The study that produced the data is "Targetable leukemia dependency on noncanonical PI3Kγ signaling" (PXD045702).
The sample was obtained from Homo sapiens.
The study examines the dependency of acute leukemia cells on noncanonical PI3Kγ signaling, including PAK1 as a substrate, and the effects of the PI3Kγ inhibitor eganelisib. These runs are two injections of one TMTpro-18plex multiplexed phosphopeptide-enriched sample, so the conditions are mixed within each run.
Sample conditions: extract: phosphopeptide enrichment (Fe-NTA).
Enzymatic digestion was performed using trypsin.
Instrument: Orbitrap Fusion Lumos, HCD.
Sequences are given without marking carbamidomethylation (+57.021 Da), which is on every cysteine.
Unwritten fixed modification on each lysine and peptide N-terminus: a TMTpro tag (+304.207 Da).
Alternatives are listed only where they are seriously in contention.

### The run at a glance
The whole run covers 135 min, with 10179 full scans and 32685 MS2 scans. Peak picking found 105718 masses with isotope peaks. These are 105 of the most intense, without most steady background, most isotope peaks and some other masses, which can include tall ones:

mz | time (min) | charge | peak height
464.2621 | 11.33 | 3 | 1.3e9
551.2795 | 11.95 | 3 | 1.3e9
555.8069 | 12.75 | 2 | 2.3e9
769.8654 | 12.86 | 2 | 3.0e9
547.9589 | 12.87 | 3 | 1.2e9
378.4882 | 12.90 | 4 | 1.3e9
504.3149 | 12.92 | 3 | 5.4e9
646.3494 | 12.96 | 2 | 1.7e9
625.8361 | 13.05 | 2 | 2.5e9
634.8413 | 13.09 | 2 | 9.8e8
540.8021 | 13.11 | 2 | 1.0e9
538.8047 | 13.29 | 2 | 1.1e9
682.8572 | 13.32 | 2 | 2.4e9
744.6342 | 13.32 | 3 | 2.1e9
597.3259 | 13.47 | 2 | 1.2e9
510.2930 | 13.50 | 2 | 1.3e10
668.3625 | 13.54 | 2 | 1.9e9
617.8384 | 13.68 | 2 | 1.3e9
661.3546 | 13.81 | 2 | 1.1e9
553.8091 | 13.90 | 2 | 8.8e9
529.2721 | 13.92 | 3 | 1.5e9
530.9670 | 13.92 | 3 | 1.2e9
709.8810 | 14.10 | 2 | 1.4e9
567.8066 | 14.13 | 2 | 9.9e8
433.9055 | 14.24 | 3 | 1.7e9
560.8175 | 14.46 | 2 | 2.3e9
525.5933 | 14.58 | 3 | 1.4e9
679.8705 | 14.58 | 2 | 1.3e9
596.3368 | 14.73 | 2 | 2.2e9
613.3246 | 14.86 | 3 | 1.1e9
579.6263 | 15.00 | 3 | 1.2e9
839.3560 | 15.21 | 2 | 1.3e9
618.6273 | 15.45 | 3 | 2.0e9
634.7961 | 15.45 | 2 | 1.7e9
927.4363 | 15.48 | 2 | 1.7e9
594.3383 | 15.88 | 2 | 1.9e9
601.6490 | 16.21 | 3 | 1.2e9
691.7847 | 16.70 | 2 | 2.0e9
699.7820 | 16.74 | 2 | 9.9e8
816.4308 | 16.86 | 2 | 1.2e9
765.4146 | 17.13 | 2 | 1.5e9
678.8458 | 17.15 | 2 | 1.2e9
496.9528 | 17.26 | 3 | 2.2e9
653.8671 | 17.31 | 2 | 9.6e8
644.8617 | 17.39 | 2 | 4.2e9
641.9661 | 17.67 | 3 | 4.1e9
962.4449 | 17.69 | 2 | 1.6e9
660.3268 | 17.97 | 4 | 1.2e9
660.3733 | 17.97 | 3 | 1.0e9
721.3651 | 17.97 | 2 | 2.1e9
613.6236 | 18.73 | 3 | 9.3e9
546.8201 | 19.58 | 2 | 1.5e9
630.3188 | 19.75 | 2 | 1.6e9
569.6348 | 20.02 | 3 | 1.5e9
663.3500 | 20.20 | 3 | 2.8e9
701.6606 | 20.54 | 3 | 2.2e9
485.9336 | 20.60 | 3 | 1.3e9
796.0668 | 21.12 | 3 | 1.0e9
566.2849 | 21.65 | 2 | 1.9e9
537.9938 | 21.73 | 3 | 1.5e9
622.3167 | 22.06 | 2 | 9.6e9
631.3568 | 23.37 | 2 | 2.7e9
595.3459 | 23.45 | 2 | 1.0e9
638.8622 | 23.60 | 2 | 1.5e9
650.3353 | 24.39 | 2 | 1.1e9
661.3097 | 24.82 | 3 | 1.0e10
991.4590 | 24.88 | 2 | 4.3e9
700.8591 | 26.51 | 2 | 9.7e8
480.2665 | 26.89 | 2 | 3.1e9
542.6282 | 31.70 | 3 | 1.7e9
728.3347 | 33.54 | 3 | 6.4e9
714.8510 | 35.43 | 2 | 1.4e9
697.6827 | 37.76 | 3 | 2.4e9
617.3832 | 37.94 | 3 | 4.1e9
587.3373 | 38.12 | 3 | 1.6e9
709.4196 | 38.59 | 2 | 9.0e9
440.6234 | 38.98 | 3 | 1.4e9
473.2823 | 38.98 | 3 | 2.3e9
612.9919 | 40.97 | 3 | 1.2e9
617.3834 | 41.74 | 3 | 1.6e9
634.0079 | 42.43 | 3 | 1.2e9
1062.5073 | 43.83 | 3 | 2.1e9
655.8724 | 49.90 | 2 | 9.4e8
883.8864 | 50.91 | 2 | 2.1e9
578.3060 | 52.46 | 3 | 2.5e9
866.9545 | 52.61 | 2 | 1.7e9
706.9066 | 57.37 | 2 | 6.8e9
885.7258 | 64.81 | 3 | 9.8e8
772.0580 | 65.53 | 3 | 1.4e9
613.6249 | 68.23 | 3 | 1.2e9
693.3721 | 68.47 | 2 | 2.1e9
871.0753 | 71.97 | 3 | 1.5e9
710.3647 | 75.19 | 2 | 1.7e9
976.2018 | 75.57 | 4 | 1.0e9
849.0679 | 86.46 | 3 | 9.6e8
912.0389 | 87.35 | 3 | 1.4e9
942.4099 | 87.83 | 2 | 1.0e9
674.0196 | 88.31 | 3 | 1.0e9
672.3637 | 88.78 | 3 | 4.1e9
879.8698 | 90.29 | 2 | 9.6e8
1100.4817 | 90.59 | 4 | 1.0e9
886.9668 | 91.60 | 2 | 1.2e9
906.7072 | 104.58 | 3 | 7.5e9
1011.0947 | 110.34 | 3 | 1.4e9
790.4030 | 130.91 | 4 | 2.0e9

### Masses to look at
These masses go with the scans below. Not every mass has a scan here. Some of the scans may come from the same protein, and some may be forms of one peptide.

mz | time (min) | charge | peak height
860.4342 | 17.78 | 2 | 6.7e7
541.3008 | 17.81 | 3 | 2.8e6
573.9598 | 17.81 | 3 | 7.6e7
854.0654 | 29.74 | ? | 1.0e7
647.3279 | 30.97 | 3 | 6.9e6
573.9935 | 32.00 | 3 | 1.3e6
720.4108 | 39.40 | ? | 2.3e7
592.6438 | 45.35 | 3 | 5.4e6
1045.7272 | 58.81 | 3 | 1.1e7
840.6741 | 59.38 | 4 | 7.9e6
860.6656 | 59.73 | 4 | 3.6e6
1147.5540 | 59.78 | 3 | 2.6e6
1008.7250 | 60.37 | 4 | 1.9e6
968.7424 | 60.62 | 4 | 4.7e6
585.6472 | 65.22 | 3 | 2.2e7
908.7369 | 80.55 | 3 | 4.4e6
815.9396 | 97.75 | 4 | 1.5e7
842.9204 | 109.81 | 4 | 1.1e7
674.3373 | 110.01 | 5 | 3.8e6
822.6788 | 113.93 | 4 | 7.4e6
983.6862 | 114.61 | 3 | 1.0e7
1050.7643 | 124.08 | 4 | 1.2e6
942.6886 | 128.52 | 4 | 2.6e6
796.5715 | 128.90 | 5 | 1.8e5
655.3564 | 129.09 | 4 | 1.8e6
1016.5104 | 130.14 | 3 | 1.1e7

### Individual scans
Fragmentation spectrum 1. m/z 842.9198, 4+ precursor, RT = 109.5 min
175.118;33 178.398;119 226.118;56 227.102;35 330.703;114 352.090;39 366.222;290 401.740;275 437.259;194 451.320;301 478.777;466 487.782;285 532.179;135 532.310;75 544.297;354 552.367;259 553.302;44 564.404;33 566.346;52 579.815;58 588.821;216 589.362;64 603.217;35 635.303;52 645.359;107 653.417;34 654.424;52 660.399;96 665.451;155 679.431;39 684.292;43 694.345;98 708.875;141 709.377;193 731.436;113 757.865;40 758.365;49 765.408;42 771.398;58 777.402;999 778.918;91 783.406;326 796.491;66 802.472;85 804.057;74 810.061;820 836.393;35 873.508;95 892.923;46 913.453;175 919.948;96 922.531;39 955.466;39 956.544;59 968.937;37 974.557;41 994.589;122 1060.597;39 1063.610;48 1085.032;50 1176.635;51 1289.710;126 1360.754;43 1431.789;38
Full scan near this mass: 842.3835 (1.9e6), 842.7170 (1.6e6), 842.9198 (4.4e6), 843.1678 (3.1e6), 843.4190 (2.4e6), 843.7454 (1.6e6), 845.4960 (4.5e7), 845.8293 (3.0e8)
Best candidate: AAAAAAAATMALAAPSS[Phospho]PTPES[Phospho]PTMLTK as its M+1 isotope (confidence 55%); or AAAAAAAATMALAAPSSPT[Phospho]PES[Phospho]PTMLTK as its M+1 isotope (confidence 25%); or AAAAAAAATMALAAPS[Phospho]SPTPES[Phospho]PTMLTK as its M+1 isotope (confidence 15%)
From: Inner centromere protein (INCENP, Q9NQS7)
Fragment ions, assuming the first:
| m/z | ion |
|---|---|
| 451.320 | y(1) |
| 552.367 | y(2) |
| 665.451 | y(3) |
| 796.491 | y(4) |
| 994.589 | y(6) |
| 694.345 | y(9) 2+ |
| 968.937 | y(14) 2+ |
| 589.362 | b(4) |
| 660.399 | b(5) |
| 731.436 | b(6) |
| 802.472 | b(7) |
| 873.508 | b(8) |
| 974.557 | b(9) |
| 1176.635 | b(11) |
| 1289.710 | b(12) |
| 1360.754 | b(13) |
| 1431.789 | b(14) |
| 1063.610 | y(7)-H3PO4 |
| 532.310 | y(7)-H3PO4 2+ |
| 645.359 | y(9)-H3PO4 2+ |
| 919.948 | y(14)-H3PO4 2+ |
| 955.466 | y(15)-H3PO4 2+ |
| 956.544 | b(9)-H2O |
| 352.090 | PSS[Phospho] internal |

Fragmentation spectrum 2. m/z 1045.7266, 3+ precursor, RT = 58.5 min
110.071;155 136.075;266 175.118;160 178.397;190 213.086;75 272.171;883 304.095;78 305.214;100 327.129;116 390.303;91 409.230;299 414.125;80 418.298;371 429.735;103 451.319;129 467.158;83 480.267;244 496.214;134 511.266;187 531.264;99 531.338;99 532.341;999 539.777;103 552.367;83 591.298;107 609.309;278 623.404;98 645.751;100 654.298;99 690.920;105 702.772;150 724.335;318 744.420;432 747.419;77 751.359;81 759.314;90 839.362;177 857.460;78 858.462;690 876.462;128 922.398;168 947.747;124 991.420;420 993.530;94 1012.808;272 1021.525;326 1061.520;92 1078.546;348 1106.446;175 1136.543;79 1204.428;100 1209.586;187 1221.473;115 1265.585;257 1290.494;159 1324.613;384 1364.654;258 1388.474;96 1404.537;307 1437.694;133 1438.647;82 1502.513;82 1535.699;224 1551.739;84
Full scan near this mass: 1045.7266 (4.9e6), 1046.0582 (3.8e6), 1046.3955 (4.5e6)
Best candidate: INPDNYGMDLNS[Phospho]DDS[Phospho]T[Phospho]DDEAHPR (confidence 90%)
From: Inner centromere protein (INCENP, Q9NQS7)
Fragment ions:
| m/z | ion |
|---|---|
| 175.118 | y(1) |
| 272.171 | y(2) |
| 409.230 | y(3) |
| 480.267 | y(4) |
| 609.309 | y(5) |
| 724.335 | y(6) |
| 839.362 | y(7) |
| 418.298 | b(1) |
| 532.341 | b(2) |
| 744.420 | b(4) |
| 858.462 | b(5) |
| 1021.525 | b(6) |
| 1078.546 | b(7) |
| 1209.586 | b(8) |
| 1324.613 | b(9) |
| 1437.694 | b(10) |
| 1551.739 | b(11) |
| 591.298 | y(5)-H2O |
| 922.398 | y(8)-H3PO4 |
| 1204.428 | y(10)-H3PO4 |
| 1061.520 | b(7)-NH3 |
| 390.303 | a(1) |
| 993.530 | a(6) |
| 213.086 | PD internal |
| 304.095 | GMD internal |
| 327.129 | NPD internal |
| 467.158 | YGMD internal |
| 110.071 | Imm-H |
| 136.075 | Imm-Y |
| 305.214 | tag ion |

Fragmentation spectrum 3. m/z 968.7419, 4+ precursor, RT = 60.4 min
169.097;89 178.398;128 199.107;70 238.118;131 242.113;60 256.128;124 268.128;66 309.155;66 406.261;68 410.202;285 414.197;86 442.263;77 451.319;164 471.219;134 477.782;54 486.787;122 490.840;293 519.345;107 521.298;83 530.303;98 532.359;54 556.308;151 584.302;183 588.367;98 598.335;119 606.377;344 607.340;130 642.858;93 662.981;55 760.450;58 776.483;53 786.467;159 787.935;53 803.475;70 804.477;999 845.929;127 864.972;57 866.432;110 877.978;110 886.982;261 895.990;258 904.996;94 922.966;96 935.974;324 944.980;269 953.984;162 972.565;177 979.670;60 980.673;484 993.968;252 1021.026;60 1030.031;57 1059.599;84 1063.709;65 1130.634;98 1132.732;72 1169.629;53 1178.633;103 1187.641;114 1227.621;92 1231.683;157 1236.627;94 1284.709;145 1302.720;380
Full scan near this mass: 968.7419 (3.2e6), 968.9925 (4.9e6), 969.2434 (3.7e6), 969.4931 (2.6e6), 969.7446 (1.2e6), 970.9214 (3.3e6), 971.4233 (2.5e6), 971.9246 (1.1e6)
Best candidate: TLSPTPASATAPTSQGIPTSDEES[Phospho]T[Phospho]PKK (confidence 50%); or TLSPTPASATAPTSQGIPTS[Phospho]DEEST[Phospho]PKK (confidence 45%)
From: Inner centromere protein (INCENP, Q9NQS7)
Fragment ions, assuming the first:
| m/z | ion |
|---|---|
| 451.319 | y(1) |
| 980.673 | y(3) |
| 490.840 | y(3) 2+ |
| 993.968 | y(11) 2+ |
| 662.981 | y(11) 3+ |
| 406.261 | b(1) |
| 519.345 | b(2) |
| 606.377 | b(3) |
| 804.477 | b(5) |
| 972.565 | b(7) |
| 1059.599 | b(8) |
| 1130.634 | b(9) |
| 1231.683 | b(10) |
| 1302.720 | b(11) |
| 1063.709 | y(4)-H3PO4 |
| 532.359 | y(4)-H3PO4 2+ |
| 845.929 | y(9)-H3PO4 2+ |
| 944.980 | y(11)-H3PO4 2+ |
| 1030.031 | y(13)-H3PO4 2+ |
| 1236.627 | y(17)-H3PO4 2+ |
| 588.367 | b(3)-H2O |
| 786.467 | b(5)-H2O |
| 1284.709 | b(11)-H2O |
| 776.483 | a(5) |
| 169.097 | PA internal |
| 199.107 | PT internal |
| 238.118 | PAS-H2O internal |
| 256.128 | PAS internal |
| 414.197 | PTSQ internal |
| 471.219 | PTSQG internal |
| 584.302 | PTSQGI internal |

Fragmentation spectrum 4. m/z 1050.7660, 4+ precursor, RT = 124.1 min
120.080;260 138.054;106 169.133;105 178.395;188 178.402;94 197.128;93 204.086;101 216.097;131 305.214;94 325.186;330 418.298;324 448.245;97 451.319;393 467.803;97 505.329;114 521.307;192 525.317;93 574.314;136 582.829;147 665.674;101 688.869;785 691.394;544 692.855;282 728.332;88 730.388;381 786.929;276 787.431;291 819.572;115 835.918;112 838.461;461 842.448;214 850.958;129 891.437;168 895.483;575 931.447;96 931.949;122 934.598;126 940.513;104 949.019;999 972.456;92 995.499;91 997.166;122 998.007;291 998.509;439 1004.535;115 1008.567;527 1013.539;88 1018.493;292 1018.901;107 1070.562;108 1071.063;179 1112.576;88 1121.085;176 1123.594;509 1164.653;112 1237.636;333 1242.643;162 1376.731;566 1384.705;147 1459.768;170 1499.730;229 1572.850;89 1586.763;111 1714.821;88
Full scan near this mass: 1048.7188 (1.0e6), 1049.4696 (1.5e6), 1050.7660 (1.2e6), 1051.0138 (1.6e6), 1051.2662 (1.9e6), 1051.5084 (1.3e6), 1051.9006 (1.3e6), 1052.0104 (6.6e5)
Best candidate: ISGEFGLDNFDSQFTNEPVQLT[Phospho]PDDDDIVRK (confidence 99%)
From: Protein kinase C iota type (PRKCI, P41743)
Fragment ions:
| m/z | ion |
|---|---|
| 451.319 | y(1) |
| 819.572 | y(4) |
| 934.598 | y(5) |
| 467.803 | y(5) 2+ |
| 525.317 | y(6) 2+ |
| 1164.653 | y(7) |
| 582.829 | y(7) 2+ |
| 1376.731 | y(9) |
| 688.869 | y(9) 2+ |
| 835.918 | y(11) 2+ |
| 998.007 | y(14) 2+ |
| 665.674 | y(14) 3+ |
| 418.298 | b(1) |
| 505.329 | b(2) |
| 691.394 | b(4) |
| 838.461 | b(5) |
| 895.483 | b(6) |
| 1008.567 | b(7) |
| 1123.594 | b(8) |
| 1237.636 | b(9) |
| 1384.705 | b(10) |
| 1499.730 | b(11) |
| 1586.763 | b(12) |
| 1714.821 | b(13) |
| 574.314 | y(7)-NH3 2+ |
| 1459.768 | y(10)-H3PO4 |
| 730.388 | y(10)-H3PO4 2+ |
| 1572.850 | y(11)-H3PO4 |
| 786.929 | y(11)-H3PO4 2+ |
| 850.958 | y(12)-H3PO4 2+ |
| 891.437 | y(12)-NH3 2+ |
| 949.019 | y(14)-H3PO4 2+ |
| 1013.539 | y(15)-H3PO4 2+ |
| 1070.562 | y(16)-H3PO4 2+ |
| 1121.085 | y(17)-H3PO4 2+ |
| 169.133 | PV-CO internal |
| 197.128 | PV internal |
| 216.097 | SQ internal |
| 325.186 | PVQ internal |
| 120.080 | Imm-F |
| 305.214 | tag ion |
| 787.431 | y(11)-H3PO4 2+ isotope |
| 998.509 | y(14) 2+ isotope |
| 1071.063 | y(16)-H3PO4 2+ isotope |

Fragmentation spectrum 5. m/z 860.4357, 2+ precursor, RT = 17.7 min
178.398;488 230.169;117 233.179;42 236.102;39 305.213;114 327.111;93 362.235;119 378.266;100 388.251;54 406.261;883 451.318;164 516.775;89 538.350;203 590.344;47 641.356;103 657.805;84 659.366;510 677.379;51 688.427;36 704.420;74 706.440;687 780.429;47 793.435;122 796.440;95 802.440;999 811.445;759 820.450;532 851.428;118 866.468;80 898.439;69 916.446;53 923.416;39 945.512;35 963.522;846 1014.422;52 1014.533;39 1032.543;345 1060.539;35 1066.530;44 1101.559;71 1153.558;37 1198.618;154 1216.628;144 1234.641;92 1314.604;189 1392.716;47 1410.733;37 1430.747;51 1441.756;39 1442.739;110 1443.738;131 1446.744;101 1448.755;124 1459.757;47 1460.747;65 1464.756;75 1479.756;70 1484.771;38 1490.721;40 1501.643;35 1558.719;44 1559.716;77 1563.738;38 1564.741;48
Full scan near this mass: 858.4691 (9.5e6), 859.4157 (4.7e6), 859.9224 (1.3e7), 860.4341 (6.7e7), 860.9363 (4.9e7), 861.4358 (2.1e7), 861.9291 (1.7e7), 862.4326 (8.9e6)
Best candidate: TPSS[Phospho]PCPASK (confidence 99%)
From: Inner centromere protein (INCENP, Q9NQS7)
Fragment ions:
| m/z | ion |
|---|---|
| 451.318 | y(1) |
| 538.350 | y(2) |
| 706.440 | y(4) |
| 866.468 | y(5) |
| 963.522 | y(6) |
| 1314.604 | y(9) |
| 657.805 | y(9) 2+ |
| 406.261 | b(1) |
| 590.344 | b(3) |
| 1014.422 | b(6) |
| 688.427 | y(4)-H2O |
| 945.512 | y(6)-H2O |
| 1032.543 | y(7)-H3PO4 |
| 516.775 | y(7)-H3PO4 2+ |
| 1216.628 | y(9)-H3PO4 |
| 659.366 | b(4)-H3PO4 |
| 916.446 | b(6)-H3PO4 |
| 378.266 | a(1) |
| 811.445 | precursor-H3PO4 2+ |
| 851.428 | precursor-H2O 2+ |
| 305.213 | tag ion |

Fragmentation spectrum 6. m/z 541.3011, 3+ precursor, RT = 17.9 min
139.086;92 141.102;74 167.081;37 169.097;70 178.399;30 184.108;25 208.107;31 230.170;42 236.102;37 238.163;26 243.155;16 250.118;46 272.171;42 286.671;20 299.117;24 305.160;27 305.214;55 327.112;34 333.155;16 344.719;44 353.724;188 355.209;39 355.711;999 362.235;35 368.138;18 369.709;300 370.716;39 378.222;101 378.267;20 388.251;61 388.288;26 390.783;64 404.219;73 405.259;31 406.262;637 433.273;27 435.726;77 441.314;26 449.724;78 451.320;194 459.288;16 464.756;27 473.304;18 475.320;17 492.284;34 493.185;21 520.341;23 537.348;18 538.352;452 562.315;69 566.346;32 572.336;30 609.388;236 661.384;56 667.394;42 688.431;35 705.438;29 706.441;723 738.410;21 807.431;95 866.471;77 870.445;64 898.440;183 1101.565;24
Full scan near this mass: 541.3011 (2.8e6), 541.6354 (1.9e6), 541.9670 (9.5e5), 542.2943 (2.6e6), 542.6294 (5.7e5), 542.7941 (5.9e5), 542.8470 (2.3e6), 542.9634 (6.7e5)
Against scan 5, the neutral mass is about 97.98 Da lighter. Recurring here: that scan's b(1), y(1), y(2), y(4) and y(5).
Best candidate: TPS[Dehydrated]SPCPASK (confidence 75%); or TPSS[Dehydrated]PCPASK (confidence 10%)
From: Inner centromere protein (INCENP, Q9NQS7)
Fragment ions, assuming the first:
| m/z | ion |
|---|---|
| 451.320 | y(1) |
| 538.352 | y(2) |
| 609.388 | y(3) |
| 706.441 | y(4) |
| 353.724 | y(4) 2+ |
| 866.471 | y(5) |
| 406.262 | b(1) |
| 572.336 | b(3) |
| 520.341 | y(2)-H2O |
| 688.431 | y(4)-H2O |
| 344.719 | y(4)-H2O 2+ |
| 1101.565 | y(8)-H2O |
| 738.410 | b(5)-H2O |
| 898.440 | b(6)-H2O |
| 378.267 | a(1) |
| 475.320 | a(2) |
| 139.086 | PS[Dehydrated]-CO internal |
| 141.102 | PA-CO internal |
| 167.081 | PS[Dehydrated] internal |
| 169.097 | PA internal |
| 305.214 | tag ion |

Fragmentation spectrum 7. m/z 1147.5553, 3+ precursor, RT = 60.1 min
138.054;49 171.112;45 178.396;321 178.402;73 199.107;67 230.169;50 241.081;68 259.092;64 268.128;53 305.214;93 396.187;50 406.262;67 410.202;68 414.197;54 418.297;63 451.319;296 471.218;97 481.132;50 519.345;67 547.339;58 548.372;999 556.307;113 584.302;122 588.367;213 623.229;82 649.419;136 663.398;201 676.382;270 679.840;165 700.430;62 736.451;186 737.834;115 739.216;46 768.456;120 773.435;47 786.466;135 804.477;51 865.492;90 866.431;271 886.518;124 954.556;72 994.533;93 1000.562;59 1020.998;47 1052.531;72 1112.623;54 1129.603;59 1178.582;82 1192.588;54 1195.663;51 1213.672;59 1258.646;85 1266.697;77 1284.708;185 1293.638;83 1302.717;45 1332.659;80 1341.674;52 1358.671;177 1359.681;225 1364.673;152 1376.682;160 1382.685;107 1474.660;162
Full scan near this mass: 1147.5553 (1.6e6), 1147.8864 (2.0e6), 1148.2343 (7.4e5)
Best candidate: TLS[Phospho]PTPASATAPTSQGIPTS[Phospho]DEESTPK as its M+1 isotope (confidence 90%)
From: Inner centromere protein (INCENP, Q9NQS7)
Fragment ions:
| m/z | ion |
|---|---|
| 451.319 | y(1) |
| 548.372 | y(2) |
| 649.419 | y(3) |
| 736.451 | y(4) |
| 865.492 | y(5) |
| 994.533 | y(6) |
| 1474.660 | y(10) |
| 737.834 | y(10) 2+ |
| 406.262 | b(1) |
| 519.345 | b(2) |
| 1052.531 | b(7) |
| 1382.685 | b(11) |
| 1178.582 | y(8)-H3PO4 |
| 1376.682 | y(10)-H3PO4 |
| 588.367 | b(3)-H3PO4 |
| 786.466 | b(5)-H3PO4 |
| 866.431 | b(5)-H2O |
| 954.556 | b(7)-H3PO4 |
| 1112.623 | b(9)-H3PO4 |
| 1192.588 | b(9)-H2O |
| 1213.672 | b(10)-H3PO4 |
| 1293.638 | b(10)-H2O |
| 1284.708 | b(11)-H3PO4 |
| 1364.673 | b(11)-H2O |
| 171.112 | GI internal |
| 199.107 | PT internal |
| 241.081 | EE-H2O internal |
| 259.092 | EE internal |
| 414.197 | PTSQ internal |
| 471.218 | PTSQG internal |
| 481.132 | PTS[Phospho]D internal |
| 584.302 | PTSQGI internal |
| 739.216 | PTS[Phospho]DEE internal |
| 305.214 | tag ion |

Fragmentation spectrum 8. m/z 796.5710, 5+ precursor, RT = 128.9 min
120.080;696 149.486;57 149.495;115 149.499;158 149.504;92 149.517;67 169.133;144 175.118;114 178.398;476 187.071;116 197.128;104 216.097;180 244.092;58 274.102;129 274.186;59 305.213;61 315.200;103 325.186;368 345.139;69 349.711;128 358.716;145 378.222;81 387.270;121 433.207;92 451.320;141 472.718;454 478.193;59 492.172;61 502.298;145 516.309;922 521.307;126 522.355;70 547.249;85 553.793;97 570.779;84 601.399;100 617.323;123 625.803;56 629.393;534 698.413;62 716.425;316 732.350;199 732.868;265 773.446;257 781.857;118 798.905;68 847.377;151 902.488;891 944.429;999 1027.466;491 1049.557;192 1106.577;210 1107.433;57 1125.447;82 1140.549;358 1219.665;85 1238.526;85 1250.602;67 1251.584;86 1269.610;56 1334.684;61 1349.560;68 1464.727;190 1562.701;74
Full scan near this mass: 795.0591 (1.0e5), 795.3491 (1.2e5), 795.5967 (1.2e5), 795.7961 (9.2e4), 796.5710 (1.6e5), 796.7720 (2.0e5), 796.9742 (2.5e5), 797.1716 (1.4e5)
Best candidate: PNISGEFGLDNFDSQFTNEPVQLT[Phospho]PDDDDIVR (confidence 99%)
From: Protein kinase C iota type (PRKCI, P41743)
Fragment ions:
| m/z | ion |
|---|---|
| 175.118 | y(1) |
| 274.186 | y(2) |
| 387.270 | y(3) |
| 502.298 | y(4) |
| 617.323 | y(5) |
| 732.350 | y(6) |
| 847.377 | y(7) |
| 944.429 | y(8) |
| 472.718 | y(8) 2+ |
| 1125.447 | y(9) |
| 1238.526 | y(10) |
| 1562.701 | y(13) |
| 781.857 | y(13) 2+ |
| 1027.466 | y(17) 2+ |
| 516.309 | b(2) |
| 629.393 | b(3) |
| 716.425 | b(4) |
| 773.446 | b(5) |
| 902.488 | b(6) |
| 1049.557 | b(7) |
| 1106.577 | b(8) |
| 1219.665 | b(9) |
| 1334.684 | b(10) |
| 1107.433 | y(9)-H2O |
| 1140.549 | y(10)-H3PO4 |
| 570.779 | y(10)-H3PO4 2+ |
| 1349.560 | y(11)-NH3 |
| 1464.727 | y(13)-H3PO4 |
| 732.868 | y(13)-H3PO4 2+ |
| 698.413 | b(4)-H2O |
| 601.399 | a(3) |
| 169.133 | PV-CO internal |
| 187.071 | GE internal |
| 197.128 | PV internal |
| 216.097 | SQ internal |
| 244.092 | NE internal |
| 274.102 | SGE internal |
| 325.186 | PVQ internal |
| 345.139 | TNE internal |
| 433.207 | FGLD internal |
| 478.193 | FDSQ internal |
| 492.172 | DNFD internal |
| 120.080 | Imm-F |
| 305.213 | tag ion |

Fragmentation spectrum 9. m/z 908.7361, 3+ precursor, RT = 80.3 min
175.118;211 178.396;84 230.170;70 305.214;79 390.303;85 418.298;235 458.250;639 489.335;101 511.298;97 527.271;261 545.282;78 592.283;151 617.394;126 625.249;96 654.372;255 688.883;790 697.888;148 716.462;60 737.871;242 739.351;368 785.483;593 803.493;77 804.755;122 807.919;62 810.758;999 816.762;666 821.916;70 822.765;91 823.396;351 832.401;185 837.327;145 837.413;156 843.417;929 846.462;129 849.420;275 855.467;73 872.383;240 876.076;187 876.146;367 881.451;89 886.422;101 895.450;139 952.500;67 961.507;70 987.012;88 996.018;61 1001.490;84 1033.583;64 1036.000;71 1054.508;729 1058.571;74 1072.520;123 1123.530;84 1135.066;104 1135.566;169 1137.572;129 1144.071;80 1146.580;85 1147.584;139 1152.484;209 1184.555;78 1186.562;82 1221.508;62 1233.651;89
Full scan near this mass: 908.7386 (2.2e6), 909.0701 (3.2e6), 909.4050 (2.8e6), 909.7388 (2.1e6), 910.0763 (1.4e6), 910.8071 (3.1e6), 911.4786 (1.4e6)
Best candidate: IAQVS[Phospho]PGPRDS[Phospho]PAFPDS[Phospho]PWR (confidence 95%)
From: Inner centromere protein (INCENP, Q9NQS7)
Fragment ions:
| m/z | ion |
|---|---|
| 175.118 | y(1) |
| 458.250 | y(3) |
| 625.249 | y(4) |
| 837.327 | y(6) |
| 1152.484 | y(9) |
| 418.298 | b(1) |
| 489.335 | b(2) |
| 617.394 | b(3) |
| 716.462 | b(4) |
| 527.271 | y(4)-H3PO4 |
| 739.351 | y(6)-H3PO4 |
| 886.422 | y(7)-H3PO4 |
| 1054.508 | y(9)-H3PO4 |
| 1221.508 | y(10)-H3PO4 |
| 872.383 | y(15)-H3PO4 2+ |
| 785.483 | b(5)-H3PO4 |
| 654.372 | b(10)-H3PO4 2+ |
| 737.871 | b(11)-H3PO4 2+ |
| 821.916 | b(13)-H3PO4 2+ |
| 895.450 | b(14)-H3PO4 2+ |
| 1001.490 | b(16)-H3PO4 2+ |
| 390.303 | a(1) |
| 876.076 | precursor-H3PO4 3+ |
| 305.214 | tag ion |

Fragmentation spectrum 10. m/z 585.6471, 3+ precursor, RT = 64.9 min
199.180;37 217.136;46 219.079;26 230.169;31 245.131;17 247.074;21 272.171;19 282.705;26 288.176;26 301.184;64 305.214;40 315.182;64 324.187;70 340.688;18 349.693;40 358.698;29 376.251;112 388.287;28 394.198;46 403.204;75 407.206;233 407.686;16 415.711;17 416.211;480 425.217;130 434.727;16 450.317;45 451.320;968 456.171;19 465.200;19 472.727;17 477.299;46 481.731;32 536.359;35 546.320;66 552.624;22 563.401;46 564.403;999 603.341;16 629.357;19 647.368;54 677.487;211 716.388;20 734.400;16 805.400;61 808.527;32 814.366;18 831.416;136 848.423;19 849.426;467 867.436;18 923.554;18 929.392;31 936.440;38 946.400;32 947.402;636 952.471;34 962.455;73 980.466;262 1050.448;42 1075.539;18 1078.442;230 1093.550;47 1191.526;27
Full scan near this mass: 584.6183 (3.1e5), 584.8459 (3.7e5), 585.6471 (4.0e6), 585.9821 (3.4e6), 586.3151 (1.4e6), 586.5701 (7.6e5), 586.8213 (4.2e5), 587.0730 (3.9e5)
Best candidate: ATS[Phospho]TSDMLLK (confidence 90%); or ATST[Phospho]SDMLLK (confidence 5%)
From: Pre-mRNA-splicing factor RBM22 (RBM22, Q9NW64)
Fragment ions, assuming the first:
| m/z | ion |
|---|---|
| 451.320 | y(1) |
| 564.403 | y(2) |
| 282.705 | y(2) 2+ |
| 677.487 | y(3) |
| 808.527 | y(4) |
| 923.554 | y(5) |
| 376.251 | b(1) |
| 477.299 | b(2) |
| 947.402 | b(6) |
| 1078.442 | b(7) |
| 1191.526 | b(8) |
| 546.320 | b(3)-H3PO4 |
| 647.368 | b(4)-H3PO4 |
| 734.400 | b(5)-H3PO4 |
| 814.366 | b(5)-H2O |
| 849.426 | b(6)-H3PO4 |
| 929.392 | b(6)-H2O |
| 980.466 | b(7)-H3PO4 |
| 1093.550 | b(8)-H3PO4 |
| 1050.448 | a(7) |
| 217.136 | ML-CO internal |
| 219.079 | DM-CO internal |
| 245.131 | ML internal |
| 247.074 | DM internal |
| 305.214 | tag ion |

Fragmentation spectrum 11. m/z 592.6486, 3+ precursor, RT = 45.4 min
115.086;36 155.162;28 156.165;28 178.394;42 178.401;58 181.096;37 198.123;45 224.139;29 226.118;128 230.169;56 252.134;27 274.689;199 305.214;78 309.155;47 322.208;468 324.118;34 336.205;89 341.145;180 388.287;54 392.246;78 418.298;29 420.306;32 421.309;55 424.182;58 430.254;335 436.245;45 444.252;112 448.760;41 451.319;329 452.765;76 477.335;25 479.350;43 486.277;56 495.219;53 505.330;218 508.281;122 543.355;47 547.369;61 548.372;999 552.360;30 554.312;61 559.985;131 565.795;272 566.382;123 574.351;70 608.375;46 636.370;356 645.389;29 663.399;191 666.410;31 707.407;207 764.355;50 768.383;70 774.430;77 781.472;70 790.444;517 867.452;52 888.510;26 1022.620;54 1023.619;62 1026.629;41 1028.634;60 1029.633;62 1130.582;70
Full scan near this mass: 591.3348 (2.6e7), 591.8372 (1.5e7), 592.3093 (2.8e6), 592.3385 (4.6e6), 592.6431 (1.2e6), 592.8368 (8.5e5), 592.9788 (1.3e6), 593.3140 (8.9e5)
Best candidate: SLMAT[Phospho]PQDPK (confidence 99%)
From: Inner centromere protein (INCENP, Q9NQS7)
Fragment ions:
| m/z | ion |
|---|---|
| 451.319 | y(1) |
| 548.372 | y(2) |
| 274.689 | y(2) 2+ |
| 663.399 | y(3) |
| 888.510 | y(5) |
| 392.246 | b(1) |
| 505.330 | b(2) |
| 636.370 | b(3) |
| 707.407 | b(4) |
| 645.389 | y(3)-H2O |
| 774.430 | y(4)-NH3 |
| 436.245 | y(5)-NH3 2+ |
| 486.277 | y(6)-H3PO4 2+ |
| 790.444 | b(5)-H3PO4 |
| 1130.582 | b(8)-H3PO4 |
| 477.335 | a(2) |
| 608.375 | a(3) |
| 559.985 | precursor-H3PO4 3+ |
| 198.123 | PQ-CO internal |
| 226.118 | PQ internal |
| 341.145 | PQD internal |
| 305.214 | tag ion |

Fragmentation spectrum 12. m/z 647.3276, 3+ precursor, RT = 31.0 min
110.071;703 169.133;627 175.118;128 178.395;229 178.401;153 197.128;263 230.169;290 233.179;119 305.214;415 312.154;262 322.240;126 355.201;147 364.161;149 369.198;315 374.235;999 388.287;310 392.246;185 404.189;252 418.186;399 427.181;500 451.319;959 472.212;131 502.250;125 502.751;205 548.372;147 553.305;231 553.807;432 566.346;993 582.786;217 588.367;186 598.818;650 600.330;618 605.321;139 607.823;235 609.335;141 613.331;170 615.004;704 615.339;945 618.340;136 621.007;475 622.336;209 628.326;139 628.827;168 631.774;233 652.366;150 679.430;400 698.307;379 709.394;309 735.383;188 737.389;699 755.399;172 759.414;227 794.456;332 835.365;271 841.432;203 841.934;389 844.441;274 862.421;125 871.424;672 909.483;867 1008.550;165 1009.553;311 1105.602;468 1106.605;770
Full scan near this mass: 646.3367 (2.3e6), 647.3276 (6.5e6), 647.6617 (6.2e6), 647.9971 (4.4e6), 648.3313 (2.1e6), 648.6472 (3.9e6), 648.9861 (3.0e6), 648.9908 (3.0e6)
Best candidate: S[Phospho]PEHPVDDIDK (confidence 99%)
From: Bridge-like lipid transfer protein family member 2 (BLTP2, Q14667)
Fragment ions:
| m/z | ion |
|---|---|
| 451.319 | y(1) |
| 566.346 | y(2) |
| 679.430 | y(3) |
| 794.456 | y(4) |
| 909.483 | y(5) |
| 1008.550 | y(6) |
| 1105.602 | y(7) |
| 553.305 | y(7) 2+ |
| 472.212 | b(1) |
| 698.307 | b(3) |
| 835.365 | b(4) |
| 418.186 | b(4) 2+ |
| 600.330 | b(3)-H3PO4 |
| 737.389 | b(4)-H3PO4 |
| 369.198 | b(4)-H3PO4 2+ |
| 312.154 | PVD internal |
| 364.161 | PEH internal |
| 427.181 | PVDD internal |
| 110.071 | Imm-H |
| 305.214 | tag ion |

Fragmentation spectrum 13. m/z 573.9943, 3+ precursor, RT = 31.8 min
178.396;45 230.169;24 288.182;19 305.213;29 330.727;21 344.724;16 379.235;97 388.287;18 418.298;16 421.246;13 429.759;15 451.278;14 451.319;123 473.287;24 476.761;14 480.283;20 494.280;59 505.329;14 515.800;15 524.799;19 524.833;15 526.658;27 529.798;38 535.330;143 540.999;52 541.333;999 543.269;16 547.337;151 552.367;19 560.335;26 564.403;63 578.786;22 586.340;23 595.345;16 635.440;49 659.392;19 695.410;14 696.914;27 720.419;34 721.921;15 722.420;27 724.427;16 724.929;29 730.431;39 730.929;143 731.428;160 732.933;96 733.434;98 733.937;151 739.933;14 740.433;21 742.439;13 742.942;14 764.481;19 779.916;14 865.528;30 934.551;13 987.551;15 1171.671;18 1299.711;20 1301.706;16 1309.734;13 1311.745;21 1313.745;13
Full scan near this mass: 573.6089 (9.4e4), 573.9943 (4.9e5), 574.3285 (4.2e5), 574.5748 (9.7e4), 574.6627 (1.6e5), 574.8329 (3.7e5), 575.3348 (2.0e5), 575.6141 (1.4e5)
Best candidate: RNLS[Phospho]TEALK (confidence 99%)
From: Bridge-like lipid transfer protein family member 2 (BLTP2, Q14667)
Fragment ions:
| m/z | ion |
|---|---|
| 451.319 | y(1) |
| 564.403 | y(2) |
| 635.440 | y(3) |
| 764.481 | y(4) |
| 865.528 | y(5) |
| 288.182 | b(2) 2+ |
| 344.724 | b(3) 2+ |
| 543.269 | b(6) 2+ |
| 578.786 | b(7) 2+ |
| 934.551 | y(6)-H3PO4 |
| 379.235 | b(4)-H3PO4 2+ |
| 429.759 | b(5)-H3PO4 2+ |
| 987.551 | b(6)-H3PO4 |
| 494.280 | b(6)-H3PO4 2+ |
| 529.798 | b(7)-H3PO4 2+ |
| 1171.671 | b(8)-H3PO4 |
| 586.340 | b(8)-H3PO4 2+ |
| 541.333 | precursor-H3PO4 3+ |
| 305.213 | tag ion |

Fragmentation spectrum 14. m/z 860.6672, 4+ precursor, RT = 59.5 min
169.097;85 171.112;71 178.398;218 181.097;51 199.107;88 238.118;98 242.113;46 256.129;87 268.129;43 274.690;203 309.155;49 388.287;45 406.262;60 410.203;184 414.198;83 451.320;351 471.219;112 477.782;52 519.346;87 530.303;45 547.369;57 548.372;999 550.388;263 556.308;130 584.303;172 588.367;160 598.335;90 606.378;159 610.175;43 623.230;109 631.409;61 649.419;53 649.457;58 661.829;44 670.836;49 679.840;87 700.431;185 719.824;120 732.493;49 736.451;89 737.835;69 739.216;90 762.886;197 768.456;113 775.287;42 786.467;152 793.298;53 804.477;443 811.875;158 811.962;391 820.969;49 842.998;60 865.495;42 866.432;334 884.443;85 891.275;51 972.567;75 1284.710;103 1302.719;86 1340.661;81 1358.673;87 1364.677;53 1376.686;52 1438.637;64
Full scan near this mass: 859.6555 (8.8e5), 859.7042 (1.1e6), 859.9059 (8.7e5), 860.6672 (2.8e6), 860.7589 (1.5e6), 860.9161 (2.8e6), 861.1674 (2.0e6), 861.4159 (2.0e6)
Best candidate: TLSPTPASATAPTS[Phospho]QGIPTS[Phospho]DEESTPK (confidence 25%); or TLSPTPASATAPTS[Phospho]QGIPT[Phospho]SDEESTPK (confidence 15%); or TLSPTPASATAPT[Phospho]SQGIPTS[Phospho]DEESTPK (confidence 10%); or TLSPTPASAT[Phospho]APTSQGIPTS[Phospho]DEESTPK (confidence 10%)
From: Inner centromere protein (INCENP, Q9NQS7), if the peptide is right
Fragment ions, assuming the first:
| m/z | ion |
|---|---|
| 451.320 | y(1) |
| 548.372 | y(2) |
| 274.690 | y(2) 2+ |
| 649.419 | y(3) |
| 736.451 | y(4) |
| 865.495 | y(5) |
| 737.835 | y(10) 2+ |
| 406.262 | b(1) |
| 519.346 | b(2) |
| 606.378 | b(3) |
| 804.477 | b(5) |
| 972.567 | b(7) |
| 1302.719 | b(11) |
| 631.409 | y(3)-H2O |
| 1376.686 | y(10)-H3PO4 |
| 588.367 | b(3)-H2O |
| 786.467 | b(5)-H2O |
| 1284.710 | b(11)-H2O |
| 169.097 | PA internal |
| 171.112 | GI internal |
| 181.097 | PT-H2O internal |
| 199.107 | PT internal |
| 238.118 | PAS-H2O internal |
| 256.129 | PAS internal |
| 610.175 | PTS[Phospho]DE internal |
| 739.216 | PTS[Phospho]DEE internal |

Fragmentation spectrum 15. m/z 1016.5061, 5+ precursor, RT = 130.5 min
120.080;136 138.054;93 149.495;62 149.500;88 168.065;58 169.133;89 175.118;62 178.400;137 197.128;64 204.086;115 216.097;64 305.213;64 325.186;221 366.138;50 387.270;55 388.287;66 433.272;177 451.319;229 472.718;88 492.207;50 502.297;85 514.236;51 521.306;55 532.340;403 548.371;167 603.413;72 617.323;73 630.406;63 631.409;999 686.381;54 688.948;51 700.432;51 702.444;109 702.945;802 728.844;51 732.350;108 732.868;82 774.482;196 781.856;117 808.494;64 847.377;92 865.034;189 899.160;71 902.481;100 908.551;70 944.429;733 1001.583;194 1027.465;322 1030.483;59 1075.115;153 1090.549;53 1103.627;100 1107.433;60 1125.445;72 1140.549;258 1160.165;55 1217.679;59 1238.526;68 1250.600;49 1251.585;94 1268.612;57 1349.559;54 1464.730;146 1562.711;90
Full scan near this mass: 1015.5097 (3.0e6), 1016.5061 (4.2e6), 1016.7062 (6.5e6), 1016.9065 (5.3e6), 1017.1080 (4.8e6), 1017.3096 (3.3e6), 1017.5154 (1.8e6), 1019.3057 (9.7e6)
Relative to scan 8, this peptide measures about 1099.68 Da heavier. The peaks in common include scan 8's y(7), y(8), y(8) 2+, y(9), y(10), y(13), y(13) 2+ and y(17) 2+.
Best candidate: QVVPPFKPNISGEFGLDNFDSQFTNEPVQLT[Phospho]PDDDDIVR (confidence 99%)
From: Protein kinase C iota type (PRKCI, P41743)
Fragment ions:
| m/z | ion |
|---|---|
| 175.118 | y(1) |
| 387.270 | y(3) |
| 502.297 | y(4) |
| 617.323 | y(5) |
| 732.350 | y(6) |
| 847.377 | y(7) |
| 944.429 | y(8) |
| 472.718 | y(8) 2+ |
| 1125.445 | y(9) |
| 1238.526 | y(10) |
| 1562.711 | y(13) |
| 781.856 | y(13) 2+ |
| 1027.465 | y(17) 2+ |
| 433.272 | b(1) |
| 532.340 | b(2) |
| 631.409 | b(3) |
| 702.945 | b(7) 2+ |
| 808.494 | b(9) 2+ |
| 865.034 | b(10) 2+ |
| 908.551 | b(11) 2+ |
| 1001.583 | b(13) 2+ |
| 1075.115 | b(14) 2+ |
| 1103.627 | b(15) 2+ |
| 1160.165 | b(16) 2+ |
| 1217.679 | b(17) 2+ |
| 1107.433 | y(9)-H2O |
| 514.236 | y(9)-H3PO4 2+ |
| 1140.549 | y(10)-H3PO4 |
| 1268.612 | y(11)-H3PO4 |
| 1349.559 | y(11)-NH3 |
| 1464.730 | y(13)-H3PO4 |
| 732.868 | y(13)-H3PO4 2+ |
| 603.413 | a(3) |
| 169.133 | VP-CO internal |
| 197.128 | VP internal |
| 216.097 | SQ internal |
| 325.186 | PNI internal |
| 492.207 | FTNE internal |
| 774.482 | PPFK internal |
| 120.080 | Imm-F |
| 305.213 | tag ion |

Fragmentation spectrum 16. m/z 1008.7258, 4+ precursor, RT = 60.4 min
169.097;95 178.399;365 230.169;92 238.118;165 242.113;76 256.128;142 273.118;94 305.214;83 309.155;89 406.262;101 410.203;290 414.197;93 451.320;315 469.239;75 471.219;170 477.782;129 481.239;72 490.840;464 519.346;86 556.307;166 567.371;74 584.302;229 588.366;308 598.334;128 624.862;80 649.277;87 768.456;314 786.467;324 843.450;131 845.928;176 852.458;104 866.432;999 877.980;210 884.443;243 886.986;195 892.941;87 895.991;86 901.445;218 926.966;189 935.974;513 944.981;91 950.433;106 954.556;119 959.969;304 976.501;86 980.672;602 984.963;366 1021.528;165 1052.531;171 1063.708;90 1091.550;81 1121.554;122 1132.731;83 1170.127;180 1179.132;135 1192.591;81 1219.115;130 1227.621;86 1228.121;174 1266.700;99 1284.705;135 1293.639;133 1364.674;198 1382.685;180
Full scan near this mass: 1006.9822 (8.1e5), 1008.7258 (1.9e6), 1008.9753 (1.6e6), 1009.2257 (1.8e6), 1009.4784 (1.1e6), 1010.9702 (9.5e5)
Best candidate: TLS[Phospho]PTPASATAPTSQGIPT[Phospho]S[Phospho]DEES[Phospho]TPKK (confidence 85%); or TLSPT[Phospho]PASATAPTSQGIPT[Phospho]S[Phospho]DEEST[Phospho]PKK (confidence 5%)
From: Inner centromere protein (INCENP, Q9NQS7)
Fragment ions, assuming the first:
| m/z | ion |
|---|---|
| 451.320 | y(1) |
| 980.672 | y(3) |
| 490.840 | y(3) 2+ |
| 624.862 | y(5) 2+ |
| 406.262 | b(1) |
| 519.346 | b(2) |
| 884.443 | b(5) |
| 1052.531 | b(7) |
| 1382.685 | b(11) |
| 1063.708 | y(4)-H2O |
| 845.928 | y(9)-H3PO4 2+ |
| 984.963 | y(11)-H3PO4 2+ |
| 588.366 | b(3)-H3PO4 |
| 786.467 | b(5)-H3PO4 |
| 866.432 | b(5)-H2O |
| 954.556 | b(7)-H3PO4 |
| 1121.554 | b(8)-H2O |
| 1192.591 | b(9)-H2O |
| 1293.639 | b(10)-H2O |
| 1284.705 | b(11)-H3PO4 |
| 1364.674 | b(11)-H2O |
| 169.097 | PA internal |
| 238.118 | PAS-H2O internal |
| 256.128 | PAS internal |
| 273.118 | SQG internal |
| 414.197 | PTSQ internal |
| 471.219 | PTSQG internal |
| 584.302 | PTSQGI internal |
| 305.214 | tag ion |

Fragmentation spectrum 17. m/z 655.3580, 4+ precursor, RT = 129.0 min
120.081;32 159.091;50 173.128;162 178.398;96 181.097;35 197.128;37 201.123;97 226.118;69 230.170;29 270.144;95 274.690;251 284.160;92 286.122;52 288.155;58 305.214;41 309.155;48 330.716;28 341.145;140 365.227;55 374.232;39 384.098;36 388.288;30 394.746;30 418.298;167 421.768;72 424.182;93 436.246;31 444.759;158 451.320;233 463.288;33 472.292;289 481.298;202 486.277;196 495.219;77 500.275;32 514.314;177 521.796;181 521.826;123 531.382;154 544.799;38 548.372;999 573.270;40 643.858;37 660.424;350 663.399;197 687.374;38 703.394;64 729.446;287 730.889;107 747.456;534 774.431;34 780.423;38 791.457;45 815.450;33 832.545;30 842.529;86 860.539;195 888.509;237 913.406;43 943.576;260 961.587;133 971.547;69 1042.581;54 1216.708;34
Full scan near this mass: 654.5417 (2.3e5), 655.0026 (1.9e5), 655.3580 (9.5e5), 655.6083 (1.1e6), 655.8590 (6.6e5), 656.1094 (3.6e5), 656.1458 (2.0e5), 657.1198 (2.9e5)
Against scan 11, this peptide measures about 842.48 Da heavier. Shared peaks include that scan's y(1), y(2), y(2) 2+, y(3) and y(5).
Best candidate: ILESITVSSLMAT[Phospho]PQDPK (confidence 99%)
From: Inner centromere protein (INCENP, Q9NQS7)
Fragment ions:
| m/z | ion |
|---|---|
| 451.320 | y(1) |
| 548.372 | y(2) |
| 274.690 | y(2) 2+ |
| 663.399 | y(3) |
| 791.457 | y(4) |
| 888.509 | y(5) |
| 444.759 | y(5) 2+ |
| 418.298 | b(1) |
| 531.382 | b(2) |
| 660.424 | b(3) |
| 747.456 | b(4) |
| 860.539 | b(5) |
| 961.587 | b(6) |
| 774.431 | y(4)-NH3 |
| 436.246 | y(5)-NH3 2+ |
| 971.547 | y(6)-H3PO4 |
| 486.277 | y(6)-H3PO4 2+ |
| 1042.581 | y(7)-H3PO4 |
| 521.796 | y(7)-H3PO4 2+ |
| 643.858 | y(9)-H3PO4 2+ |
| 687.374 | y(10)-H3PO4 2+ |
| 730.889 | y(11)-H3PO4 2+ |
| 780.423 | y(12)-H3PO4 2+ |
| 729.446 | b(4)-H2O |
| 842.529 | b(5)-H2O |
| 943.576 | b(6)-H2O |
| 1216.708 | b(9)-H2O |
| 832.545 | a(5) |
| 173.128 | SI-CO internal |
| 201.123 | SI internal |
| 226.118 | PQ internal |
| 270.144 | TVS-H2O internal |
| 288.155 | TVS internal |
| 341.145 | PQD internal |
| 384.098 | MAT[Phospho] internal |
| 305.214 | tag ion |

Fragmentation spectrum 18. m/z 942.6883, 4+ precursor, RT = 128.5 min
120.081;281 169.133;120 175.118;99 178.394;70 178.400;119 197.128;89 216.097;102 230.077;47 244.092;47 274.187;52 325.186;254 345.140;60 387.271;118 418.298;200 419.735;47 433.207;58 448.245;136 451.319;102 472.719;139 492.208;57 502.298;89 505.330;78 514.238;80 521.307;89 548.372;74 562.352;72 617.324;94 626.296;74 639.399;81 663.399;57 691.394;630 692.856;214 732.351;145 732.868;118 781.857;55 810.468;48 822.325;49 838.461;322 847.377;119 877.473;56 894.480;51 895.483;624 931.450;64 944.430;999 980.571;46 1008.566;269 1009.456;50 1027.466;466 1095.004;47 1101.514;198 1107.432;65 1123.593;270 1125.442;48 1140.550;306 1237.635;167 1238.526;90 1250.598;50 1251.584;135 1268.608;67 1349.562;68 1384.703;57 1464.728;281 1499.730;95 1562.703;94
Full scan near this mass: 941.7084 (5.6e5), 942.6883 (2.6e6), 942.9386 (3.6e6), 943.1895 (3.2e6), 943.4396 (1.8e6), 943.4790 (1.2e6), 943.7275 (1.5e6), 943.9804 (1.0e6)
Compared with scan 8, the neutral mass is about 211.09 Da lighter. Shared peaks include scan 8's y(7), y(8), y(8) 2+, y(9), y(10), y(13), y(13) 2+ and y(17) 2+. Shifted by that mass: that scan's b(3) to 418.298 (b(1) here), b(4) to 505.330 (b(2) here), b(5) to 562.352 (b(3) here), b(6) to 691.394 (b(4) here), b(7) to 838.461 (b(5) here).
Best candidate: ISGEFGLDNFDSQFTNEPVQLT[Phospho]PDDDDIVR (confidence 99%)
From: Protein kinase C iota type (PRKCI, P41743)
Fragment ions:
| m/z | ion |
|---|---|
| 175.118 | y(1) |
| 274.187 | y(2) |
| 387.271 | y(3) |
| 502.298 | y(4) |
| 617.324 | y(5) |
| 732.351 | y(6) |
| 847.377 | y(7) |
| 944.430 | y(8) |
| 472.719 | y(8) 2+ |
| 1125.442 | y(9) |
| 1238.526 | y(10) |
| 1562.703 | y(13) |
| 781.857 | y(13) 2+ |
| 1027.466 | y(17) 2+ |
| 418.298 | b(1) |
| 505.330 | b(2) |
| 562.352 | b(3) |
| 691.394 | b(4) |
| 838.461 | b(5) |
| 895.483 | b(6) |
| 1008.566 | b(7) |
| 1123.593 | b(8) |
| 1237.635 | b(9) |
| 1384.703 | b(10) |
| 1499.730 | b(11) |
| 1107.432 | y(9)-H2O |
| 514.238 | y(9)-H3PO4 2+ |
| 1140.550 | y(10)-H3PO4 |
| 1268.608 | y(11)-H3PO4 |
| 1349.562 | y(11)-NH3 |
| 1464.728 | y(13)-H3PO4 |
| 732.868 | y(13)-H3PO4 2+ |
| 877.473 | b(6)-H2O |
| 663.399 | a(4) |
| 810.468 | a(5) |
| 980.571 | a(7) |
| 169.133 | PV-CO internal |
| 197.128 | PV internal |
| 216.097 | SQ internal |
| 230.077 | DN internal |
| 244.092 | NE internal |
| 325.186 | PVQ internal |
| 345.140 | TNE internal |
| 433.207 | FGLD internal |
| 492.208 | FTNE internal |
| 120.081 | Imm-F |

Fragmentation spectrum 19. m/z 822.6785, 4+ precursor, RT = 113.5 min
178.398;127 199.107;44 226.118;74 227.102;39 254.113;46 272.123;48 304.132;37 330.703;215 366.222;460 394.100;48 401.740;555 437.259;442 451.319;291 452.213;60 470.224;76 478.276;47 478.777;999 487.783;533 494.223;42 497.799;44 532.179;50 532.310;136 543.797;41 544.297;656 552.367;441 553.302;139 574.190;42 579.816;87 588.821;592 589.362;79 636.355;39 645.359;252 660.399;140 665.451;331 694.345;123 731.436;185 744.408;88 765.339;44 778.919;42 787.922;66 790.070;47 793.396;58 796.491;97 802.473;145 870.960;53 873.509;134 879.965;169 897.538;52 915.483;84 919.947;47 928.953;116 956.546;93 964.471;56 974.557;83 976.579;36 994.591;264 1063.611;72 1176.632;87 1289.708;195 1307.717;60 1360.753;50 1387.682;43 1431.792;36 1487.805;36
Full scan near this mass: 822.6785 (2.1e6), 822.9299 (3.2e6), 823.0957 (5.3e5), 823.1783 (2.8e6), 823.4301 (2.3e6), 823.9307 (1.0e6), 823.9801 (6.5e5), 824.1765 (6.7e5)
Best candidate: AAAAAAAATMALAAPSSPTPES[Phospho]PTMLTK (confidence 99%)
From: Inner centromere protein (INCENP, Q9NQS7)
Fragment ions:
| m/z | ion |
|---|---|
| 451.319 | y(1) |
| 552.367 | y(2) |
| 665.451 | y(3) |
| 796.491 | y(4) |
| 897.538 | y(5) |
| 994.591 | y(6) |
| 497.799 | y(6) 2+ |
| 1387.682 | y(9) |
| 694.345 | y(9) 2+ |
| 793.396 | y(11) 2+ |
| 928.953 | y(14) 2+ |
| 964.471 | y(15) 2+ |
| 589.362 | b(4) |
| 660.399 | b(5) |
| 731.436 | b(6) |
| 802.473 | b(7) |
| 873.509 | b(8) |
| 974.557 | b(9) |
| 1176.632 | b(11) |
| 1289.708 | b(12) |
| 1360.753 | b(13) |
| 1431.792 | b(14) |
| 976.579 | y(6)-H2O |
| 1063.611 | y(7)-H3PO4 |
| 532.310 | y(7)-H3PO4 2+ |
| 645.359 | y(9)-H3PO4 2+ |
| 1487.805 | y(11)-H3PO4 |
| 744.408 | y(11)-H3PO4 2+ |
| 787.922 | y(12)-H3PO4 2+ |
| 879.965 | y(14)-H3PO4 2+ |
| 919.947 | y(14)-H2O 2+ |
| 915.483 | y(15)-H3PO4 2+ |
| 956.546 | b(9)-H2O |
| 199.107 | PT internal |
| 227.102 | PE internal |
| 254.113 | PSS-H2O internal |
| 272.123 | PSS internal |
| 304.132 | ATM internal |
| 394.100 | PES[Phospho] internal |
| 470.224 | PSSPT internal |

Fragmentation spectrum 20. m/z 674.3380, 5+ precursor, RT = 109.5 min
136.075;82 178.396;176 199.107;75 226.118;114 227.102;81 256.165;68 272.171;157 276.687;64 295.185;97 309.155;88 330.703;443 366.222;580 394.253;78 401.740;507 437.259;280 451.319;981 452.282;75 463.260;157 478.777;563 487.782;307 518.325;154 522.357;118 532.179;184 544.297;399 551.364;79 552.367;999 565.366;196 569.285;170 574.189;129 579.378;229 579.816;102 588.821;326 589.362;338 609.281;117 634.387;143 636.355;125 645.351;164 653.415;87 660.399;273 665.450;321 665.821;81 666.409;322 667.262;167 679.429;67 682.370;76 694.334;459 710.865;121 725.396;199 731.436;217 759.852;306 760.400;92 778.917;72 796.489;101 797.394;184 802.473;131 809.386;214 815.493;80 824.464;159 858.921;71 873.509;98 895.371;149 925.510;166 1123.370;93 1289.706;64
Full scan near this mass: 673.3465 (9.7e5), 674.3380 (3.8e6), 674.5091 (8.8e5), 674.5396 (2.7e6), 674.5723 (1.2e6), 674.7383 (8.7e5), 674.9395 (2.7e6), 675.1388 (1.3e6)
Relative to scan 19, this peptide measures about 79.97 Da heavier. Shared peaks include that scan's b(5), b(6), b(7), b(8), y(1), y(2), y(3) and y(4).
Best candidate: AAAAAAAAT[Phospho]MALAAPSSPTPES[Phospho]PTMLTK (confidence 75%); or AAAAAAAAT[Phospho]MALAAPSSPTPESPT[Phospho]MLTK (confidence 5%)
From: Inner centromere protein (INCENP, Q9NQS7), if the peptide is right
Fragment ions, assuming the first:
| m/z | ion |
|---|---|
| 451.319 | y(1) |
| 552.367 | y(2) |
| 276.687 | y(2) 2+ |
| 665.450 | y(3) |
| 796.489 | y(4) |
| 518.325 | b(3) |
| 589.362 | b(4) |
| 660.399 | b(5) |
| 731.436 | b(6) |
| 802.473 | b(7) |
| 873.509 | b(8) |
| 1289.706 | y(9)-H3PO4 |
| 645.351 | y(9)-H3PO4 2+ |
| 256.165 | ALA internal |

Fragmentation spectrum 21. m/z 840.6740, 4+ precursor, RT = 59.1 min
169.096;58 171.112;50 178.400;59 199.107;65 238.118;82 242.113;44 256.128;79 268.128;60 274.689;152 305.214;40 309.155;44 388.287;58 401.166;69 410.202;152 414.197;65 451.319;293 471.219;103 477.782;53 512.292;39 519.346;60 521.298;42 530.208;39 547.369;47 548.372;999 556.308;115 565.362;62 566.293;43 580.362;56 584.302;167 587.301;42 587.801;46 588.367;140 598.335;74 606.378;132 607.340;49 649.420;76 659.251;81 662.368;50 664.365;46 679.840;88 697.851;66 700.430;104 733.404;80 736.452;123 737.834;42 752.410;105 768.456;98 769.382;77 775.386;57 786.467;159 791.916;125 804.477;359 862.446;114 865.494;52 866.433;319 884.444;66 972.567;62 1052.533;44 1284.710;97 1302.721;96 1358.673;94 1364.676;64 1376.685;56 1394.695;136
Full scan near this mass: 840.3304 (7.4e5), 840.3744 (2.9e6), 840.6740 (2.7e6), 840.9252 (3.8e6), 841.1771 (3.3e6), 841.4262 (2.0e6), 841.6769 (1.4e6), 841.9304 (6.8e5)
Best candidate: TLSPT[Phospho]PASATAPTSQGIPTSDEESTPK (confidence 45%); or TLS[Phospho]PTPASATAPTSQGIPTSDEESTPK (confidence 30%); or TLSPTPAS[Phospho]ATAPTSQGIPTSDEESTPK (confidence 15%)
From: Inner centromere protein (INCENP, Q9NQS7)
Fragment ions, assuming the first:
| m/z | ion |
|---|---|
| 451.319 | y(1) |
| 548.372 | y(2) |
| 274.689 | y(2) 2+ |
| 649.420 | y(3) |
| 736.452 | y(4) |
| 865.494 | y(5) |
| 1394.695 | y(10) |
| 697.851 | y(10) 2+ |
| 519.346 | b(2) |
| 606.378 | b(3) |
| 884.444 | b(5) |
| 1052.533 | b(7) |
| 1376.685 | y(10)-H2O |
| 588.367 | b(3)-H2O |
| 786.467 | b(5)-H3PO4 |
| 866.433 | b(5)-H2O |
| 1284.710 | b(11)-H3PO4 |
| 1364.676 | b(11)-H2O |
| 169.096 | PA internal |
| 171.112 | GI internal |
| 199.107 | PT internal |
| 238.118 | PAS-H2O internal |
| 256.128 | PAS internal |
| 401.166 | PTSD internal |
| 414.197 | PTSQ internal |
| 471.219 | PTSQG internal |
| 530.208 | PTSDE internal |
| 584.302 | PTSQGI internal |
| 659.251 | PTSDEE internal |
| 305.214 | tag ion |

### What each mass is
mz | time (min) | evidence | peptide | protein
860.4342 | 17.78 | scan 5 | TPSS[Phospho]PCPASK | INCENP
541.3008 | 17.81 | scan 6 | TPS[Dehydrated]SPCPASK (site uncertain) | INCENP
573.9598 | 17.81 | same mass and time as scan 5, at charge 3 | TPSS[Phospho]PCPASK | INCENP
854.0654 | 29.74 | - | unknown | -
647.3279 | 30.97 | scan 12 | S[Phospho]PEHPVDDIDK | BLTP2
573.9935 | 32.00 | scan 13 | RNLS[Phospho]TEALK | BLTP2
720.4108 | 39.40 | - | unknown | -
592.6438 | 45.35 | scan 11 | SLMAT[Phospho]PQDPK | INCENP
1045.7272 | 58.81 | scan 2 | INPDNYGMDLNS[Phospho]DDS[Phospho]T[Phospho]DDEAHPR | INCENP
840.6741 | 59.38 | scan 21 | TLSPT[Phospho]PASATAPTSQGIPTSDEESTPK (site uncertain) | INCENP
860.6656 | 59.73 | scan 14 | TLSPTPASATAPTS[Phospho]QGIPTS[Phospho]DEESTPK (only a guess) | INCENP, if the peptide is right
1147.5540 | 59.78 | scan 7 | TLS[Phospho]PTPASATAPTSQGIPTS[Phospho]DEESTPK as its M+1 isotope | INCENP
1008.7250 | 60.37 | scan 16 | TLS[Phospho]PTPASATAPTSQGIPT[Phospho]S[Phospho]DEES[Phospho]TPKK (site uncertain) | INCENP
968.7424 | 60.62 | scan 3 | TLSPTPASATAPTSQGIPTSDEES[Phospho]T[Phospho]PKK (site uncertain) | INCENP
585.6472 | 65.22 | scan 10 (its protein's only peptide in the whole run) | ATS[Phospho]TSDMLLK (site uncertain) | RBM22 (rests on one peptide)
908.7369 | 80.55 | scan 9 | IAQVS[Phospho]PGPRDS[Phospho]PAFPDS[Phospho]PWR | INCENP
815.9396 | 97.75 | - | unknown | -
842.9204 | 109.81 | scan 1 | AAAAAAAATMALAAPSS[Phospho]PTPES[Phospho]PTMLTK as its M+1 isotope (site uncertain) | INCENP
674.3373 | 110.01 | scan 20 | AAAAAAAAT[Phospho]MALAAPSSPTPES[Phospho]PTMLTK (uncertain) | INCENP, if the peptide is right
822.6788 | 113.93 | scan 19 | AAAAAAAATMALAAPSSPTPES[Phospho]PTMLTK | INCENP
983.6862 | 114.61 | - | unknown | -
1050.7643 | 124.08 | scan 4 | ISGEFGLDNFDSQFTNEPVQLT[Phospho]PDDDDIVRK | PRKCI
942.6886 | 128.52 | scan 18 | ISGEFGLDNFDSQFTNEPVQLT[Phospho]PDDDDIVR | PRKCI
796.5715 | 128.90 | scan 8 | PNISGEFGLDNFDSQFTNEPVQLT[Phospho]PDDDDIVR | PRKCI
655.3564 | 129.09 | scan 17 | ILESITVSSLMAT[Phospho]PQDPK | INCENP
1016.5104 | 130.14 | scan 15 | QVVPPFKPNISGEFGLDNFDSQFTNEPVQLT[Phospho]PDDDDIVR | PRKCI

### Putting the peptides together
- Scans 1, 2, 3, 5, 6, 7, 9, 11, 16, 17, 19 and 21: 8 peptides of Inner centromere protein (INCENP, Q9NQS7). These scans cover residues 127-154, 195-222, 227-244, 259-278, 478-487 and 817-839 of its 918 residues. Scans 14 and 20 may belong here too.
- Scans 4, 8, 15 and 18: 4 peptides of Protein kinase C iota type (PRKCI, P41743). These scans cover residues 534-573 of its 596 residues.
- Scans 12 and 13: 2 peptides of Bridge-like lipid transfer protein family member 2 (BLTP2, Q14667). These scans cover residues 1481-1489 and 2094-2104 of its 2235 residues.